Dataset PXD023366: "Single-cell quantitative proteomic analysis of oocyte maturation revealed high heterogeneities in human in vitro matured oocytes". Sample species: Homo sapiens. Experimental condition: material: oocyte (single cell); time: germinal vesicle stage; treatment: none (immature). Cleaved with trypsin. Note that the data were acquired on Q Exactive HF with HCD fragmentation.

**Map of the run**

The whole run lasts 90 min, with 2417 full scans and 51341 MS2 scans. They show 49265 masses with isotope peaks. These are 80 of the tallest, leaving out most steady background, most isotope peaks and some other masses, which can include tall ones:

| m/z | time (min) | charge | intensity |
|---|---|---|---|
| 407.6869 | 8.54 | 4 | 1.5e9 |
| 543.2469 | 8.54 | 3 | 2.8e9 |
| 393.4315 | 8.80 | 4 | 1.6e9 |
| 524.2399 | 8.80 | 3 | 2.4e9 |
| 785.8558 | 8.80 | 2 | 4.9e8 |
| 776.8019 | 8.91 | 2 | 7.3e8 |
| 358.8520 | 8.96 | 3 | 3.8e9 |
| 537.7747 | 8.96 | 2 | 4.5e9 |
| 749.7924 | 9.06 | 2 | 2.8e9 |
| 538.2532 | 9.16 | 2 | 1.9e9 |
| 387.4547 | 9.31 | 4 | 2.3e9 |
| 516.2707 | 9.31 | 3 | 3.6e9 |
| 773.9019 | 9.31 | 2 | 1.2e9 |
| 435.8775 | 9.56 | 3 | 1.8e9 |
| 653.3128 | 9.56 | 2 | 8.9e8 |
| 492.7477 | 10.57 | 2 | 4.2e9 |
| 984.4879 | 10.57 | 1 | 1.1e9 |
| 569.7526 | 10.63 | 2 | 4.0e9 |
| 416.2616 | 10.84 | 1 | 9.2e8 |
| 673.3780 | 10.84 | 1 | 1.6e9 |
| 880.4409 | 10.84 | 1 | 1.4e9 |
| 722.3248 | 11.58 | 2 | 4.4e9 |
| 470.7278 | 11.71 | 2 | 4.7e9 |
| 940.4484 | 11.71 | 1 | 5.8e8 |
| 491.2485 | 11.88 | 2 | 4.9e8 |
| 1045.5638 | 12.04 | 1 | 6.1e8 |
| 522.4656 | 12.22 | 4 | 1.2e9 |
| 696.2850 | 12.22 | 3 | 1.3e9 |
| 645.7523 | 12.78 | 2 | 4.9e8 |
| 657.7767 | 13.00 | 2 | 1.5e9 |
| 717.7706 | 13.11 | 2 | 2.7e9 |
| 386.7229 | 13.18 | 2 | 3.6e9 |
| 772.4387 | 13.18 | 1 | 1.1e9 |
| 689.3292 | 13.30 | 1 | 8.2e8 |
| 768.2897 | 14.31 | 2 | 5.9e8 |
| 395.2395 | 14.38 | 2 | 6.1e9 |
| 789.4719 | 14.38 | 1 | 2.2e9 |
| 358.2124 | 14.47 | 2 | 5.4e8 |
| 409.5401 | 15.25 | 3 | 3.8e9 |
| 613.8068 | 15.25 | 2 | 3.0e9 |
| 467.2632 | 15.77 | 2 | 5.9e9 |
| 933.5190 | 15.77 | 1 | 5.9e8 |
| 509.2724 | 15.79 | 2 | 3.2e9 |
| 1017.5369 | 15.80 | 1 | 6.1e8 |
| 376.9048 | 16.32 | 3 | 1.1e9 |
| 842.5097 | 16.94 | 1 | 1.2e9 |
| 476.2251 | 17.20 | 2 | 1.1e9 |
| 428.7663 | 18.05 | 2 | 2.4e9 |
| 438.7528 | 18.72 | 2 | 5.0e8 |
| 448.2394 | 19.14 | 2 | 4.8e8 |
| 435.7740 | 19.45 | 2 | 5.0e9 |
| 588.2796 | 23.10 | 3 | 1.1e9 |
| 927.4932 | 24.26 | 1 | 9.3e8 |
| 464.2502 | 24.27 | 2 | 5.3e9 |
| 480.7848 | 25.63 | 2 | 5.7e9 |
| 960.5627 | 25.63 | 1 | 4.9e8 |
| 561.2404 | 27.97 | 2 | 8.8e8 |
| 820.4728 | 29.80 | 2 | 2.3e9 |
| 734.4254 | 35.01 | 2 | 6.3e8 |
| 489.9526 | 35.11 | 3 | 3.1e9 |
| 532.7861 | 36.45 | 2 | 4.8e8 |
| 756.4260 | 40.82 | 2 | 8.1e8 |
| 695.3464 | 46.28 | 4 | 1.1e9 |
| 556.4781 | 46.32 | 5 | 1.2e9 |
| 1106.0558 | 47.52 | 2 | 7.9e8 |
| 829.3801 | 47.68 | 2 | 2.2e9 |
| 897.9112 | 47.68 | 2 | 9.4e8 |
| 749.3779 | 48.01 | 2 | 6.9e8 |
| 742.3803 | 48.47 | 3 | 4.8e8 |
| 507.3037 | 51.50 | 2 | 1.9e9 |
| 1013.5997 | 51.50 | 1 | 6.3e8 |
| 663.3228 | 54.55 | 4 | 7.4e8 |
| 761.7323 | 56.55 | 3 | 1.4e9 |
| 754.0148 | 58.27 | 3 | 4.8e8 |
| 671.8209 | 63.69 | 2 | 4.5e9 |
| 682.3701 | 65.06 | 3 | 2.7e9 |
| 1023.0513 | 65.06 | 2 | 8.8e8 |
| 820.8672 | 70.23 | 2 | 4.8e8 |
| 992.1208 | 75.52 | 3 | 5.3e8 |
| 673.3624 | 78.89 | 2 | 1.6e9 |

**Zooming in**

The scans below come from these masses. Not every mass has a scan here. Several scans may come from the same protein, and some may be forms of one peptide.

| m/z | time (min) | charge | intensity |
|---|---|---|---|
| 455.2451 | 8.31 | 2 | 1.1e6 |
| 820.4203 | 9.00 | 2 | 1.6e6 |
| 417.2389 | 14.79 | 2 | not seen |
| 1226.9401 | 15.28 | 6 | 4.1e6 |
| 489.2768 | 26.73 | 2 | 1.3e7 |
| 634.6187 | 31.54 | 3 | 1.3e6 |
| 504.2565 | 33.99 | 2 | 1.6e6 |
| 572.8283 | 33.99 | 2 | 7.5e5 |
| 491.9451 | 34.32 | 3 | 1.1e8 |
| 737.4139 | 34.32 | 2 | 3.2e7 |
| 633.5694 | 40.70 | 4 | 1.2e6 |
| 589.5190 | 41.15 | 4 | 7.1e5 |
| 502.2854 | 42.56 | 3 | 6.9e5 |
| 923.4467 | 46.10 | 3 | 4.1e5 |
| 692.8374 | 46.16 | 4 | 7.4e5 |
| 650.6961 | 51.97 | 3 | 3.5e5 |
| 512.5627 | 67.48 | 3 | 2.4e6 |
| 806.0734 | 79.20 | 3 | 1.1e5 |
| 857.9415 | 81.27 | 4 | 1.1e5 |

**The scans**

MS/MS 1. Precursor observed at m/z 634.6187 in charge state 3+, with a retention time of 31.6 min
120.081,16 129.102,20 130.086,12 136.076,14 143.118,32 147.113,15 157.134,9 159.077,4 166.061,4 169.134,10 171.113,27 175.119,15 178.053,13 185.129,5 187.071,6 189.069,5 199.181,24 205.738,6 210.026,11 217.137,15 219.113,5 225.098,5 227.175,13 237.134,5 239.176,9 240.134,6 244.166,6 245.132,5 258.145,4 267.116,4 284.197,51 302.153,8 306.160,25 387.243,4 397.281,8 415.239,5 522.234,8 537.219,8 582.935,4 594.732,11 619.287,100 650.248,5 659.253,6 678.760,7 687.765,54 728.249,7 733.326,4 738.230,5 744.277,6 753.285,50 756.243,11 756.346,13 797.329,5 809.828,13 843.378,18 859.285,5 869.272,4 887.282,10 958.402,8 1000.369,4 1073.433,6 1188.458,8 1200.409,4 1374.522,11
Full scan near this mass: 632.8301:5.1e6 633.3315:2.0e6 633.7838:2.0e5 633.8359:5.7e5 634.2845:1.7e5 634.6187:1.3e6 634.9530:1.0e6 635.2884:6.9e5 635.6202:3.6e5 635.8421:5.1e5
Top candidate: GIIIMGEDDDSHPSEMR
Certainty: near certain, 99%
Matched peaks: 619.287: y5+, 687.765: y12++, 284.197: b3+, 753.285: y13++, 143.118: a2+, 171.113: b2+, 306.160: y2+, 199.181: internal II-CO, 843.378: y7+, 217.137: internal IM-CO, 175.119: y1+, 756.346: y6+, 809.828: y14++, 227.175: internal II, 594.732: y10++, 1374.522: y12+, 397.281: b4+, 537.219: y9++, 302.153: internal IMG, 1188.458: y10+, 522.234: y4+, 958.402: y8+, 678.760: y12-H2O++, 659.253: y11++, 744.277: y13-H2O++, 187.071: internal GE, 1073.433: y9+, 415.239: internal IIMG, 189.069: internal MG, 225.098: internal SH, 245.132: internal IM, 650.248: y11-H2O++, 159.077: internal GE-CO

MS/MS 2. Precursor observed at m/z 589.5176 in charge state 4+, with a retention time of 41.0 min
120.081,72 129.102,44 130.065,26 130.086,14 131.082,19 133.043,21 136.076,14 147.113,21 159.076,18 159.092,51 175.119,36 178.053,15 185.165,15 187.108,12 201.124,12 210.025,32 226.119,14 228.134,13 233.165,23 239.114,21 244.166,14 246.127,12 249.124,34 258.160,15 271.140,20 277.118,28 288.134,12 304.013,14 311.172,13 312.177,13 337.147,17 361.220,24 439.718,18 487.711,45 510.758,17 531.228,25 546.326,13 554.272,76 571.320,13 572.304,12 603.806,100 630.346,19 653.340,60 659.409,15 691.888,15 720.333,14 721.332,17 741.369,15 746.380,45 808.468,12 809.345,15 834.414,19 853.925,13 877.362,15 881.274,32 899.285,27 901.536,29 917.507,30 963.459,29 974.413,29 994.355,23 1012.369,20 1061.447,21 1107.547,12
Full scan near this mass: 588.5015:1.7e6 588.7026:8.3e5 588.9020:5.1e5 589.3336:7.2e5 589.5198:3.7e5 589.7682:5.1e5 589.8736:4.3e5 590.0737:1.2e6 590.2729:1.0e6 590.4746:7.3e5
Top candidate: SASPHDVDLC(cam)LVSPC(cam)EFEHR
Certainty: very likely, 90%
Matched peaks: 120.081: imm F, 487.711: y7++, 175.119: y1+, 974.413: y7+, 531.228: y8++, 133.043: imm C(cam), 1061.447: y8+, 131.082: a2+, 159.076: b2+, 809.345: b8+, 877.362: y6+, 312.177: y2+

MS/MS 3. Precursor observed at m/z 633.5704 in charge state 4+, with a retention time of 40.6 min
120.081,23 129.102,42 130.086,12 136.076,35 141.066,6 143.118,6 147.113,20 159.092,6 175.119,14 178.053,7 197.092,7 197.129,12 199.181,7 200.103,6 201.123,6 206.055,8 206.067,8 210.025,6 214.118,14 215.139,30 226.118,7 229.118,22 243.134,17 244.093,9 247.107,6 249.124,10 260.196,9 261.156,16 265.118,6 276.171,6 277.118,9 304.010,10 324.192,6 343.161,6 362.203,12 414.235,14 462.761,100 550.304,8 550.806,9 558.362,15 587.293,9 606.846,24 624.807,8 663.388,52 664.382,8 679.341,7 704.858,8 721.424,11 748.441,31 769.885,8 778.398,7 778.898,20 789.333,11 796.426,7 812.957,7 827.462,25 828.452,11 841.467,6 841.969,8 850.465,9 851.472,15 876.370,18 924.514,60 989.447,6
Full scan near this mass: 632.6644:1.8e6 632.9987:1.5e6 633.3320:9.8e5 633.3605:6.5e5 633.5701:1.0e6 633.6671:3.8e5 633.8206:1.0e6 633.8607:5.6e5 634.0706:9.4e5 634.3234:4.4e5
Top candidate: VNEYDDNGEGIILFRPSHLTNK
Certainty: near certain, 99%
Matched peaks: 663.388: y11++, 129.102: y1-H2O+, 136.076: imm Y, 748.441: y13++, 606.846: y10++, 120.081: imm F, 147.113: y1+, 261.156: y2+, 214.118: b2+, 362.203: y3+, 130.086: y1-NH3+, 244.093: internal GEG, 550.806: y9++ isotope, 841.969: y15++ isotope, 550.304: y9++, 197.092: b2-NH3+, 796.426: y7+, 812.957: y14++, 343.161: b3+, 841.467: y15++

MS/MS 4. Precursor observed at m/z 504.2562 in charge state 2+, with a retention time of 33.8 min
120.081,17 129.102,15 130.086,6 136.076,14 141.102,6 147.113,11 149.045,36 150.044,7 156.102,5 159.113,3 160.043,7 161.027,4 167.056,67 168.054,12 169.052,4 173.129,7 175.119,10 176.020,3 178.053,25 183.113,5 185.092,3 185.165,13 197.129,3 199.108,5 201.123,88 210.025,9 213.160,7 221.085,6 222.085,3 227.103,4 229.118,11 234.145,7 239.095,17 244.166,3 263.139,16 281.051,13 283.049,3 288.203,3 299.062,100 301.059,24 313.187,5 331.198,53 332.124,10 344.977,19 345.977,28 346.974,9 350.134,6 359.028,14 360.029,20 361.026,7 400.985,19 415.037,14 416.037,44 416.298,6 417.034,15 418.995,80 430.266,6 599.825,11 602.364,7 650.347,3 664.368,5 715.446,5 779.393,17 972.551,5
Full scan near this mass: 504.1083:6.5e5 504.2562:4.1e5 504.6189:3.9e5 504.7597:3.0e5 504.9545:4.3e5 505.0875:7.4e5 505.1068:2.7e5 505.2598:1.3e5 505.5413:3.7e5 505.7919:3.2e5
Top candidate: DIDSFVPSK
Certainty: near certain, 99%
Matched peaks: 201.123: a2+, 331.198: y3+, 120.081: imm F, 779.393: y7+, 129.102: y1-H2O+, 147.113: y1+, 229.118: b2+, 332.124: internal DSF-H2O, 234.145: y2+, 350.134: internal DSF, 130.086: y1-NH3+, 430.266: y4+, 664.368: y6+, 313.187: y3-H2O+
Further peaks fit a co-eluting peptide: VLTPEEQLADKLR, 3+, precursor 504.62. Ions: 175.119: y1+, 213.160: b2+, 288.203: y2+, 416.298: y3+, 602.364: y5+, 715.446: y6+, 972.551: y8+

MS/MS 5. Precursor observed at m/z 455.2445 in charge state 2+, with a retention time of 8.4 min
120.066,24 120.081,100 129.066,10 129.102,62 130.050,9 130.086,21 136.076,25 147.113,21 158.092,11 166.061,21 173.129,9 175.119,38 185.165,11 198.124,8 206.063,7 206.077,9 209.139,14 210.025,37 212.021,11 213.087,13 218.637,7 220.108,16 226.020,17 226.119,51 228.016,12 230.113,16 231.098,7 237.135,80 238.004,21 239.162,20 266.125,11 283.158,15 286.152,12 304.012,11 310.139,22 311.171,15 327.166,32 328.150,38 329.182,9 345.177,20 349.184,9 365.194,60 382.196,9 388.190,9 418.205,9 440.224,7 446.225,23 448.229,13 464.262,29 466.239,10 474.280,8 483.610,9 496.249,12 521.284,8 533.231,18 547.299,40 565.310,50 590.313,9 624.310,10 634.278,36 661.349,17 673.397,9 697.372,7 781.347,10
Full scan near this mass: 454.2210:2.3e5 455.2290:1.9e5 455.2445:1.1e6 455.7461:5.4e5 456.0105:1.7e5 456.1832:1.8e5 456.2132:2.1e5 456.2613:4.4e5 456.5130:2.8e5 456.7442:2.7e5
Top candidate: VHQVTPQT
Certainty: near certain, 98%
Matched peaks: 237.135: b2+, 365.194: b3+, 565.310: b5+, 547.299: b5-H2O+, 328.150: y3-NH3+, 327.166: y3-H2O+, 464.262: b4+, 120.066: y1+, 446.225: y4+, 345.177: y3+, 230.113: y2-H2O+, 283.158: b5++, 311.171: internal QVT-H2O, 209.139: a2+, 466.239: internal HQVT, 329.182: internal QVT, 231.098: y2-NH3+

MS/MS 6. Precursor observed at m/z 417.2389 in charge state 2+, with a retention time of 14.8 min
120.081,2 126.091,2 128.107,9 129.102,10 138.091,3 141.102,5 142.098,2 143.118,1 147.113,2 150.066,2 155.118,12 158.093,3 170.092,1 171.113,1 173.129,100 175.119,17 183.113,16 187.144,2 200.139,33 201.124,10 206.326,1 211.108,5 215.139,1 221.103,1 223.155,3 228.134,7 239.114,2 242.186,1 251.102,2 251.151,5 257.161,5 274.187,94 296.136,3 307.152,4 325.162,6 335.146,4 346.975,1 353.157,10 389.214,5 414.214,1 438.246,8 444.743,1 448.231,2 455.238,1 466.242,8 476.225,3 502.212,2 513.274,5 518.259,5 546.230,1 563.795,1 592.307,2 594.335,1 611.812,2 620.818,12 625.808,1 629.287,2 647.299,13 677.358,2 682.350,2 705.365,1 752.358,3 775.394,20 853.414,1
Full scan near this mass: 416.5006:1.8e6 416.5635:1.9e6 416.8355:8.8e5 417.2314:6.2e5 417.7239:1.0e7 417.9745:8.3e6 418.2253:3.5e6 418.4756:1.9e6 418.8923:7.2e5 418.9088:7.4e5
Top candidate: KSGLLC(cam)R
Certainty: toss-up, 60%
Matched peaks: 175.119: y1+, 335.146: y2+, 158.093: y1-NH3+, 448.231: y3+, 705.365: y6+
Further peaks fit a co-eluting peptide: SLNLGGTHLKEEDVR, 4+, precursor 417.72. Ions: 201.124: b2+, 274.187: y2+, 389.214: y3+, 518.259: y4+, 647.299: y5+, 775.394: y6+

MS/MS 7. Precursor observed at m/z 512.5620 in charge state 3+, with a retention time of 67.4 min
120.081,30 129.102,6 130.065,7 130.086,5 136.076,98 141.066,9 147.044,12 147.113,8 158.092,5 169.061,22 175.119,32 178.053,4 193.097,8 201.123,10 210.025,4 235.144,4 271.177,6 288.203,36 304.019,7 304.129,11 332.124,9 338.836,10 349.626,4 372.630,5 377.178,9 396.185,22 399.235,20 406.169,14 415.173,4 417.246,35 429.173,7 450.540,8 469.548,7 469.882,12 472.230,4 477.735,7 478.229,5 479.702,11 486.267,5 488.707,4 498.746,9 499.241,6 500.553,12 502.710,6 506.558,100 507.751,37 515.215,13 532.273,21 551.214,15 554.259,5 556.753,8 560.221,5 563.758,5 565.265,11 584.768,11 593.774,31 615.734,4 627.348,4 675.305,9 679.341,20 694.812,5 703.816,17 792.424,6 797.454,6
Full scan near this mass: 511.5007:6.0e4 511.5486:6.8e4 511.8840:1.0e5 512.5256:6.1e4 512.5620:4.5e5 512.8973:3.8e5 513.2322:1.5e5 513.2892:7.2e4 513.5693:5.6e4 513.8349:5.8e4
Top candidate: unassigned

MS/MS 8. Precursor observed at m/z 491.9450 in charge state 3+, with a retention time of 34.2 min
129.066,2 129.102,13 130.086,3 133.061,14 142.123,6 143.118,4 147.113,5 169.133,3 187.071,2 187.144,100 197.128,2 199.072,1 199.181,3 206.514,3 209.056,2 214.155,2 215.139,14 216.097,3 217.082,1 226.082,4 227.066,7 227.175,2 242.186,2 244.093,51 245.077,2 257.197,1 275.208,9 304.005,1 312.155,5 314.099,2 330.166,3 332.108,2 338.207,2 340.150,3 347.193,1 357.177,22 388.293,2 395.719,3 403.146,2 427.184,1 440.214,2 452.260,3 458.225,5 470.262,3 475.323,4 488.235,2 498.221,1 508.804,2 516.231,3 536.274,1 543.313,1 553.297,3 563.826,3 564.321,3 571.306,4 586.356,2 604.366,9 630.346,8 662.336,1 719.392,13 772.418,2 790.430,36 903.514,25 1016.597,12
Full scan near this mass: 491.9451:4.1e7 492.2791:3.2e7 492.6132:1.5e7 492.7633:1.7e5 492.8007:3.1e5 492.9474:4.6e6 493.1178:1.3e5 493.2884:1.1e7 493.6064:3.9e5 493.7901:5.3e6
Top candidate: TIDQLLADESLKK
Certainty: near certain, 99%
Matched peaks: 187.144: a2+, 244.093: internal DQ, 790.430: y7+, 903.514: y8+, 357.177: internal IDQ, 215.139: b2+, 129.102: y1-H2O+, 719.392: y6+, 1016.597: y9+, 275.208: y2+, 604.366: y5+, 630.346: y11++, 227.066: internal DE-H2O, 458.225: b4+, 147.113: y1+, 312.155: b3-H2O+, 475.323: y4+, 571.306: b5+, 564.321: y10-NH3++, 216.097: internal DQ-CO, 553.297: b5-H2O+, 130.086: y1-NH3+, 330.166: b3+, 563.826: y10-H2O++, 470.262: internal IDQL, 452.260: y8++, 199.181: internal LL-CO, 395.719: y7++, 440.214: b4-H2O+, 242.186: internal LK, 197.128: b2-H2O+, 586.356: y5-H2O+, 508.804: y9++, 388.293: y3+, 227.175: internal LL, 245.077: internal DE, 403.146: internal ADES, 772.418: y7-H2O+, 314.099: internal DES-H2O, 332.108: internal DES, 187.071: internal AD, 199.072: internal ES-H2O, 217.082: internal ES, 543.313: a5+, 257.197: y2-H2O+

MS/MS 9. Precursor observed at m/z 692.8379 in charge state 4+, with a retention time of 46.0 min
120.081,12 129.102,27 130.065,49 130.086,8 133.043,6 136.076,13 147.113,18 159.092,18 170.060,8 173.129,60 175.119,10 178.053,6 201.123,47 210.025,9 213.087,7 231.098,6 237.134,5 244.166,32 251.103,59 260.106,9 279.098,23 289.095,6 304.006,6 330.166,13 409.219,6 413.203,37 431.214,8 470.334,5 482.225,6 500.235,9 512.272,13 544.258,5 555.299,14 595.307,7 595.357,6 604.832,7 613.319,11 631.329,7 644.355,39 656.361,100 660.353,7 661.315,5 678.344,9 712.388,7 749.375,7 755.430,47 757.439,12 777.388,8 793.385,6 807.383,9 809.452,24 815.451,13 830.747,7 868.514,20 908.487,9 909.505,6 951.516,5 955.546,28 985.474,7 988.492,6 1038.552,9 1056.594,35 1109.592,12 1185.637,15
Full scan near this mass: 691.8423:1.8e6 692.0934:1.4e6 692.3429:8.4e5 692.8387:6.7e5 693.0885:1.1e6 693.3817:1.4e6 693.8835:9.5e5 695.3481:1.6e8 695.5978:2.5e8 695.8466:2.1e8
Top candidate: DYIGTHLSQEQC(cam)QVASGHLPC(cam)IVR
Certainty: very likely, 90%
Matched peaks: 251.103: a2+, 644.355: y5+, 279.098: b2+, 555.299: y10++, 136.076: imm Y, 757.439: y6+, 1109.592: y10+, 175.119: y1+, 1038.552: y9+, 604.832: y11++, 660.353: y12-NH3++, 830.747: y22+++, 133.043: imm C(cam), 409.219: internal IGTH, 951.516: y8+
Further peaks fit a co-eluting peptide: SLETSLVPLSDPK, 2+, precursor 693.38. Ions: 147.113: y1+, 201.123: b2+, 244.166: y2+, 330.166: b3+, 431.214: b4+, 631.329: b6+, 656.361: y6+, 755.430: y7+, 868.514: y8+, 955.546: y9+, 1056.594: y10+, 1185.637: y11+

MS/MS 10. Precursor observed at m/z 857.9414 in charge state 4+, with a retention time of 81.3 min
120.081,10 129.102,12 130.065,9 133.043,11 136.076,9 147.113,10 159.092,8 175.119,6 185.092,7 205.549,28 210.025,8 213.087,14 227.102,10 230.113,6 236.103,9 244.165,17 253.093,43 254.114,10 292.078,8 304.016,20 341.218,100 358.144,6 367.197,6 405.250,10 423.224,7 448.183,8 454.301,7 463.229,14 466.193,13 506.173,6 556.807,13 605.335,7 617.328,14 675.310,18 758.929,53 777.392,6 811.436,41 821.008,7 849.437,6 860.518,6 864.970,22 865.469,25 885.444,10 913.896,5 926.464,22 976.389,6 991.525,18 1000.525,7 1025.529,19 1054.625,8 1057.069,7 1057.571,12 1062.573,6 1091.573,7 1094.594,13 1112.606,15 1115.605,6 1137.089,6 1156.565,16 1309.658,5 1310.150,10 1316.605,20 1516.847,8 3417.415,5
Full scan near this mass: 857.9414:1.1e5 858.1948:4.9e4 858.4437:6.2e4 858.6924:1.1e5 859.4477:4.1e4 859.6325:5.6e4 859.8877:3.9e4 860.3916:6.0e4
Top candidate: HDPLPDPLKVPPPLPDPSSIC(cam)MVDPEMLPPK
Certainty: near certain, 99%
Matched peaks: 341.218: y3+, 758.929: b14++, 253.093: b2+, 811.436: y7+, 865.469: b16++ isotope, 926.464: y8+, 864.970: b16++, 1316.605: y11+, 1025.529: y9+, 991.525: b19-H2O++, 675.310: b6+, 244.165: y2+, 1156.565: y10+, 1112.606: b10+, 463.229: b4+, 213.087: internal DP, 617.328: internal PPPLPD, 556.807: b10++, 1094.594: b10-H2O+, 1057.571: b20++ isotope, 129.102: y1-H2O+, 133.043: imm C(cam), 405.250: internal PPPL, 227.102: internal PE, 147.113: y1+, 1310.150: b24++ isotope, 885.444: b8+, 292.078: internal C(cam)M, 448.183: internal SSIC(cam), 1516.847: b14+, 454.301: y4+, 605.335: b11++, 1057.069: b20++, 185.092: internal PS, 423.224: internal DPLP, 1000.525: b19++, 358.144: internal PEM, 1137.089: b21++, 506.173: internal C(cam)MVD, 1309.658: b24++

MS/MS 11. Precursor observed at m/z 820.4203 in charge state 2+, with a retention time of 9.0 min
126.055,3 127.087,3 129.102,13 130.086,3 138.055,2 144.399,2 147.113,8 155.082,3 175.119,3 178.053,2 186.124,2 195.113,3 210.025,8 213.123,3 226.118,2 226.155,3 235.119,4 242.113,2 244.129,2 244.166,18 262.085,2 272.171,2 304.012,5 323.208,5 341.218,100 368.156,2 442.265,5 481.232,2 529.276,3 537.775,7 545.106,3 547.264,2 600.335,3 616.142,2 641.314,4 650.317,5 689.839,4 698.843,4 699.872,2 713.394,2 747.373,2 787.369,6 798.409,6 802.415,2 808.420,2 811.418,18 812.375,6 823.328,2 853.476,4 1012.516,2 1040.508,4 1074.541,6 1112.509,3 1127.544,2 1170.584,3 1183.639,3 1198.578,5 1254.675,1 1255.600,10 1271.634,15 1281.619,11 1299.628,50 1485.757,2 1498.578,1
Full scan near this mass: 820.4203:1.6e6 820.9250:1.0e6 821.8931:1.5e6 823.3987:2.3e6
Top candidate: GPSGSASSRPGVSATPPK
Certainty: very likely, 90%
Matched peaks: 341.218: y3+, 1299.628: b15+, 244.166: y2+, 811.418: precursor-H2O++, 1271.634: a15+, 129.102: y1-H2O+, 1281.619: b15-H2O+, 147.113: y1+, 787.369: b9+, 650.317: b15++, 323.208: y3-H2O+, 442.265: y4+, 1198.578: b14+, 641.314: b15-H2O++, 853.476: y9+, 698.843: b16++, 689.839: b16-H2O++, 1040.508: b12+, 226.155: y2-H2O+, 130.086: y1-NH3+, 600.335: y6+, 195.113: internal PP, 1183.639: y12+, 155.082: b2+, 1170.584: a14+, 127.087: a2+, 244.129: internal GVS, 747.373: b17++, 1012.516: a12+, 242.113: b3+, 1127.544: b13+, 226.118: internal GVS-H2O, 1485.757: y16+, 368.156: b5-H2O+, 699.872: y15++, 1254.675: y13+

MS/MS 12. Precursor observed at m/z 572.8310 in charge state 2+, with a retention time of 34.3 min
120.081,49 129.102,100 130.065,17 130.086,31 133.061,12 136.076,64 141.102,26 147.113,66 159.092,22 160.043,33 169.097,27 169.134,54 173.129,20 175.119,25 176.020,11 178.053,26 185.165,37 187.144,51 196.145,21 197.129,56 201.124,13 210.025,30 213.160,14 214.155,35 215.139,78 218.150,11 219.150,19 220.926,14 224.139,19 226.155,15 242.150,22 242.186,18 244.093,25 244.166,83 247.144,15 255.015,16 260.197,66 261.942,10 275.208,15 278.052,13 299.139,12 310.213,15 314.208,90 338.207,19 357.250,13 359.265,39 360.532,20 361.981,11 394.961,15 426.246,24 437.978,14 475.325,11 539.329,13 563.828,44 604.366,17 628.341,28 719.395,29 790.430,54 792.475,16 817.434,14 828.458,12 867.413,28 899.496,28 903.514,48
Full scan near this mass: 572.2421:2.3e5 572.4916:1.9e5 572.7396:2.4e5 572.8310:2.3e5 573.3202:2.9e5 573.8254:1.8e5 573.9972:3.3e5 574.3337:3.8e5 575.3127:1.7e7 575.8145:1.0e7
Relative to scan 8, this peptide measures about 329.17 Da lighter. Shared peaks include scan 8's y1+, y2+, y4+, y5+, y6+, y7+ and y8+.
Top candidate: QLLADESLKK
Certainty: near certain, 99%
Matched peaks: 129.102: y1-H2O+, 147.113: y1+, 790.430: y7+, 903.514: y8+, 563.828: precursor-H2O++, 214.155: a2+, 130.086: y1-NH3+, 719.395: y6+, 242.150: b2+, 338.207: b3-NH3+, 224.139: b2-H2O+, 604.366: y5+, 275.208: y2+, 475.325: y4+

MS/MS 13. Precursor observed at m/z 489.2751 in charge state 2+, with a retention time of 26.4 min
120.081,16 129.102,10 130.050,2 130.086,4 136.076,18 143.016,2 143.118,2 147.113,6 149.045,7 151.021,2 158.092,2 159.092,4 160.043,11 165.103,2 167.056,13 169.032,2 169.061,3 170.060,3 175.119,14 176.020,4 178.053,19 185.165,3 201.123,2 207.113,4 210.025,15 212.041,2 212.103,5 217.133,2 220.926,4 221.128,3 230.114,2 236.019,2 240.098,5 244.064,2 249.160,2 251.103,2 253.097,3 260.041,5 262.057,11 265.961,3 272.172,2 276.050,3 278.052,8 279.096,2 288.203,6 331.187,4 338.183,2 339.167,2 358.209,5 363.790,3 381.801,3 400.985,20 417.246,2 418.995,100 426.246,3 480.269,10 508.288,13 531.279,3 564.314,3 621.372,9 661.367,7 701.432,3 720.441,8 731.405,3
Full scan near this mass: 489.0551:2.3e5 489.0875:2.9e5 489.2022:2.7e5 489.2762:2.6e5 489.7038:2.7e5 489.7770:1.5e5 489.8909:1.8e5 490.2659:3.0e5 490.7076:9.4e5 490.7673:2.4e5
Top candidate: QEVLGLYR
Certainty: near certain, 99%
Matched peaks: 136.076: imm Y, 175.119: y1+, 508.288: y4+, 480.269: precursor-H2O++, 621.372: y5+, 720.441: y6+, 240.098: b2-H2O+, 338.183: y2+, 158.092: y1-NH3+, 230.114: a2+, 339.167: b3-H2O+

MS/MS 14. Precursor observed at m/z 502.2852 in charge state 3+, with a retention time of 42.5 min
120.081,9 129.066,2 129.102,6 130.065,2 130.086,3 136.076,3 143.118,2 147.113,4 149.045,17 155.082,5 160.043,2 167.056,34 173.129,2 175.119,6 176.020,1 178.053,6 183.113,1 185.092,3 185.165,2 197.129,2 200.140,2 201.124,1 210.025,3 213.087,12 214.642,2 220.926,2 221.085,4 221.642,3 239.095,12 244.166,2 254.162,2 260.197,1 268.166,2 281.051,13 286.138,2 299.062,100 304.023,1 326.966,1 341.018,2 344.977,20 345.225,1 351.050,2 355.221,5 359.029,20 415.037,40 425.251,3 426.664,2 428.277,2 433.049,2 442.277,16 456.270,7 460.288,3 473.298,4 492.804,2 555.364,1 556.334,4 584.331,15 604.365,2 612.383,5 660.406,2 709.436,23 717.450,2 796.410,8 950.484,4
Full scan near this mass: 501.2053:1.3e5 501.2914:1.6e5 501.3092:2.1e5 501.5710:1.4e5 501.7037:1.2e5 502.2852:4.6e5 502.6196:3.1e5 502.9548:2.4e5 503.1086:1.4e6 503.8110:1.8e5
Top candidate: RWLQPDPGLPGLR
Certainty: near certain, 99%
Matched peaks: 709.436: y7+, 442.277: y4+, 584.331: b4+, 796.410: b6+, 456.270: b3+, 175.119: y1+, 612.383: y6+, 355.221: y7++, 556.334: a4+, 950.484: b8+, 425.251: y4-NH3+, 221.642: y4++, 268.166: internal PGL, 428.277: a3+, 345.225: y3+, 555.364: y5+

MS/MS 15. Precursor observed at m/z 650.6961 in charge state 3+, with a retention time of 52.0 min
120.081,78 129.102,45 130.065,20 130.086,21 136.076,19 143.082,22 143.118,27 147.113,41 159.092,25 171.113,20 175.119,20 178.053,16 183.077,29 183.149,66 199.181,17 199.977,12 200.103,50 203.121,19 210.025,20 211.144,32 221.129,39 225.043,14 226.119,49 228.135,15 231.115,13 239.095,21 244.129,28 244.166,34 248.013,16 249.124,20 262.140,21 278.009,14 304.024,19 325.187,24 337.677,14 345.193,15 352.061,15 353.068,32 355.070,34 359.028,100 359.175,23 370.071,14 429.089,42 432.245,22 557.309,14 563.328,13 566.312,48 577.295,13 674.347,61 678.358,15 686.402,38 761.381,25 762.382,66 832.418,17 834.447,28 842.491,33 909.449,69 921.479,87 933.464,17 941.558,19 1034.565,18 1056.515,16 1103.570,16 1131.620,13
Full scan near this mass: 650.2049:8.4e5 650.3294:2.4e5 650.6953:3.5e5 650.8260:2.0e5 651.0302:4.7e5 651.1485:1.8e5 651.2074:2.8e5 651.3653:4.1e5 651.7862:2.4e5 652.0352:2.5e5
Top candidate: AQPLPQVLGLTASPGTGGASK
Certainty: very likely, 90%
Matched peaks: 674.347: y8+, 200.103: b2+, 129.102: y1-H2O+, 147.113: y1+, 183.077: b2-NH3+, 761.381: y9+, 130.086: y1-NH3+, 832.418: y10+, 933.464: y11+, 1103.570: y13+, 337.677: y8++, 577.295: y7+
Further peaks fit a co-eluting peptide: AATFFGC(cam)IGIDK, 2+, precursor 650.33. Ions: 143.082: b2+, 244.129: b3+, 262.140: y2+, 432.245: y4+, 762.382: y7+, 909.449: y8+, 1056.515: y9+

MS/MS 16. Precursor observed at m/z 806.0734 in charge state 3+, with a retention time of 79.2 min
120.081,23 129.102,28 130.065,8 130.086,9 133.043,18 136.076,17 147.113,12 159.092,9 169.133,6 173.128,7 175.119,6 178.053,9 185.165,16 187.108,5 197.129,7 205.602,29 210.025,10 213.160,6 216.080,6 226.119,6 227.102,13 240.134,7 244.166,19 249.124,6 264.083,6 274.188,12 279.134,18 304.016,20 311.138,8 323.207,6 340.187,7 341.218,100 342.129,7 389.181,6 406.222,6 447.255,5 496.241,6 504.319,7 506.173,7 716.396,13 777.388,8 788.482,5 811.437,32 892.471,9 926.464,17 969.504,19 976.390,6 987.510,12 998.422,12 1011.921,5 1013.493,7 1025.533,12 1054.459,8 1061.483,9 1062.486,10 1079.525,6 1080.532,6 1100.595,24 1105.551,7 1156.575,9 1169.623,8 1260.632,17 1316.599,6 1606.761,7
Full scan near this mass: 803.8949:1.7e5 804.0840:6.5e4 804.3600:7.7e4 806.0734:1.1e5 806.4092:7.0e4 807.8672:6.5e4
Compared with scan 10, the neutral mass is about 1012.54 Da lighter. The peaks in common include that scan's y1+, y2+, y3+, y7+, y8+, y9+, y10+ and y11+. Moved by the same mass: that scan's b14+ to 504.319 (b5+ here).
Top candidate: VPPPLPDPSSIC(cam)MVDPEMLPPK
Certainty: near certain, 99%
Matched peaks: 341.218: y3+, 811.437: y7+, 129.102: y1-H2O+, 1100.595: b11+, 244.166: y2+, 969.504: b10-H2O+, 133.043: imm C(cam), 926.464: y8+, 1260.632: b12+, 716.396: b7+, 227.102: internal PE, 1025.533: y9+, 147.113: y1+, 987.510: b10+, 1156.575: y10+, 130.086: y1-NH3+, 506.173: internal C(cam)MVD, 197.129: b2+, 342.129: internal DPE, 504.319: b5+, 1013.493: y18++, 1316.599: y11+, 323.207: y3-H2O+, 169.133: a2+, 406.222: y7++

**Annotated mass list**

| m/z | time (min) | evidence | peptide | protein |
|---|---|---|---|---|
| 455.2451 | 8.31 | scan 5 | VHQVTPQT | PITHD1 |
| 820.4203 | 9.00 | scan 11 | GPSGSASSRPGVSATPPK | MAP1S |
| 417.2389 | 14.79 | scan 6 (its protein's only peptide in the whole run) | KSGLLC(cam)R (uncertain) | TUT4, if the peptide is right (rests on one peptide) |
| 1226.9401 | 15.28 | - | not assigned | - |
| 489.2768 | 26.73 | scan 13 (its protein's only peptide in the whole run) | QEVLGLYR | LYRM1 (rests on one peptide) |
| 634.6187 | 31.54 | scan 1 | GIIIMGEDDDSHPSEMR | PITHD1 |
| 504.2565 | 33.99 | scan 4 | DIDSFVPSK | DLAT |
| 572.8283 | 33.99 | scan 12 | QLLADESLKK | PADI6 |
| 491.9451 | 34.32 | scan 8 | TIDQLLADESLKK | PADI6 |
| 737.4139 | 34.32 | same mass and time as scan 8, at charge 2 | TIDQLLADESLKK | PADI6 |
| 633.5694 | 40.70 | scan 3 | VNEYDDNGEGIILFRPSHLTNK | PDIA3 |
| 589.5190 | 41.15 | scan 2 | SASPHDVDLC(cam)LVSPC(cam)EFEHR | MAP1S |
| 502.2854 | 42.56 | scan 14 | RWLQPDPGLPGLR | ZP1 |
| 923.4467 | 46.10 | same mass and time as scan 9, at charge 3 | DYIGTHLSQEQC(cam)QVASGHLPC(cam)IVR | ZP1 |
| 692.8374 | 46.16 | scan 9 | DYIGTHLSQEQC(cam)QVASGHLPC(cam)IVR | ZP1 |
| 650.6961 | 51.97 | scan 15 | AQPLPQVLGLTASPGTGGASK | DHX58 |
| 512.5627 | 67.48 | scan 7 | not assigned | - |
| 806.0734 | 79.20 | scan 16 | VPPPLPDPSSIC(cam)MVDPEMLPPK | MAP1S |
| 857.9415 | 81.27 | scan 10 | HDPLPDPLKVPPPLPDPSSIC(cam)MVDPEMLPPK | MAP1S |

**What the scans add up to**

- Scans 1 and 5: 2 peptides of PITH domain-containing protein 1 (PITHD1, Q9GZP4). These scans cover residues 90-106 and 200-207 of its 211 residues.
- Scans 2, 10, 11 and 16: 4 peptides of Microtubule-associated protein 1S (MAP1S, Q66K74). These scans cover residues 729-748, 821-851 and 927-944 of its 1059 residues.
- Scans 8 and 12: 2 peptides of Inactive protein-arginine deiminase type-6 (PADI6, Q6TGC4). These scans cover residues 545-557 of its 694 residues.
- Scans 9 and 14: 2 peptides of Zona pellucida sperm-binding protein 1 (ZP1, P60852). These scans cover residues 26-38 and 225-248 of its 638 residues.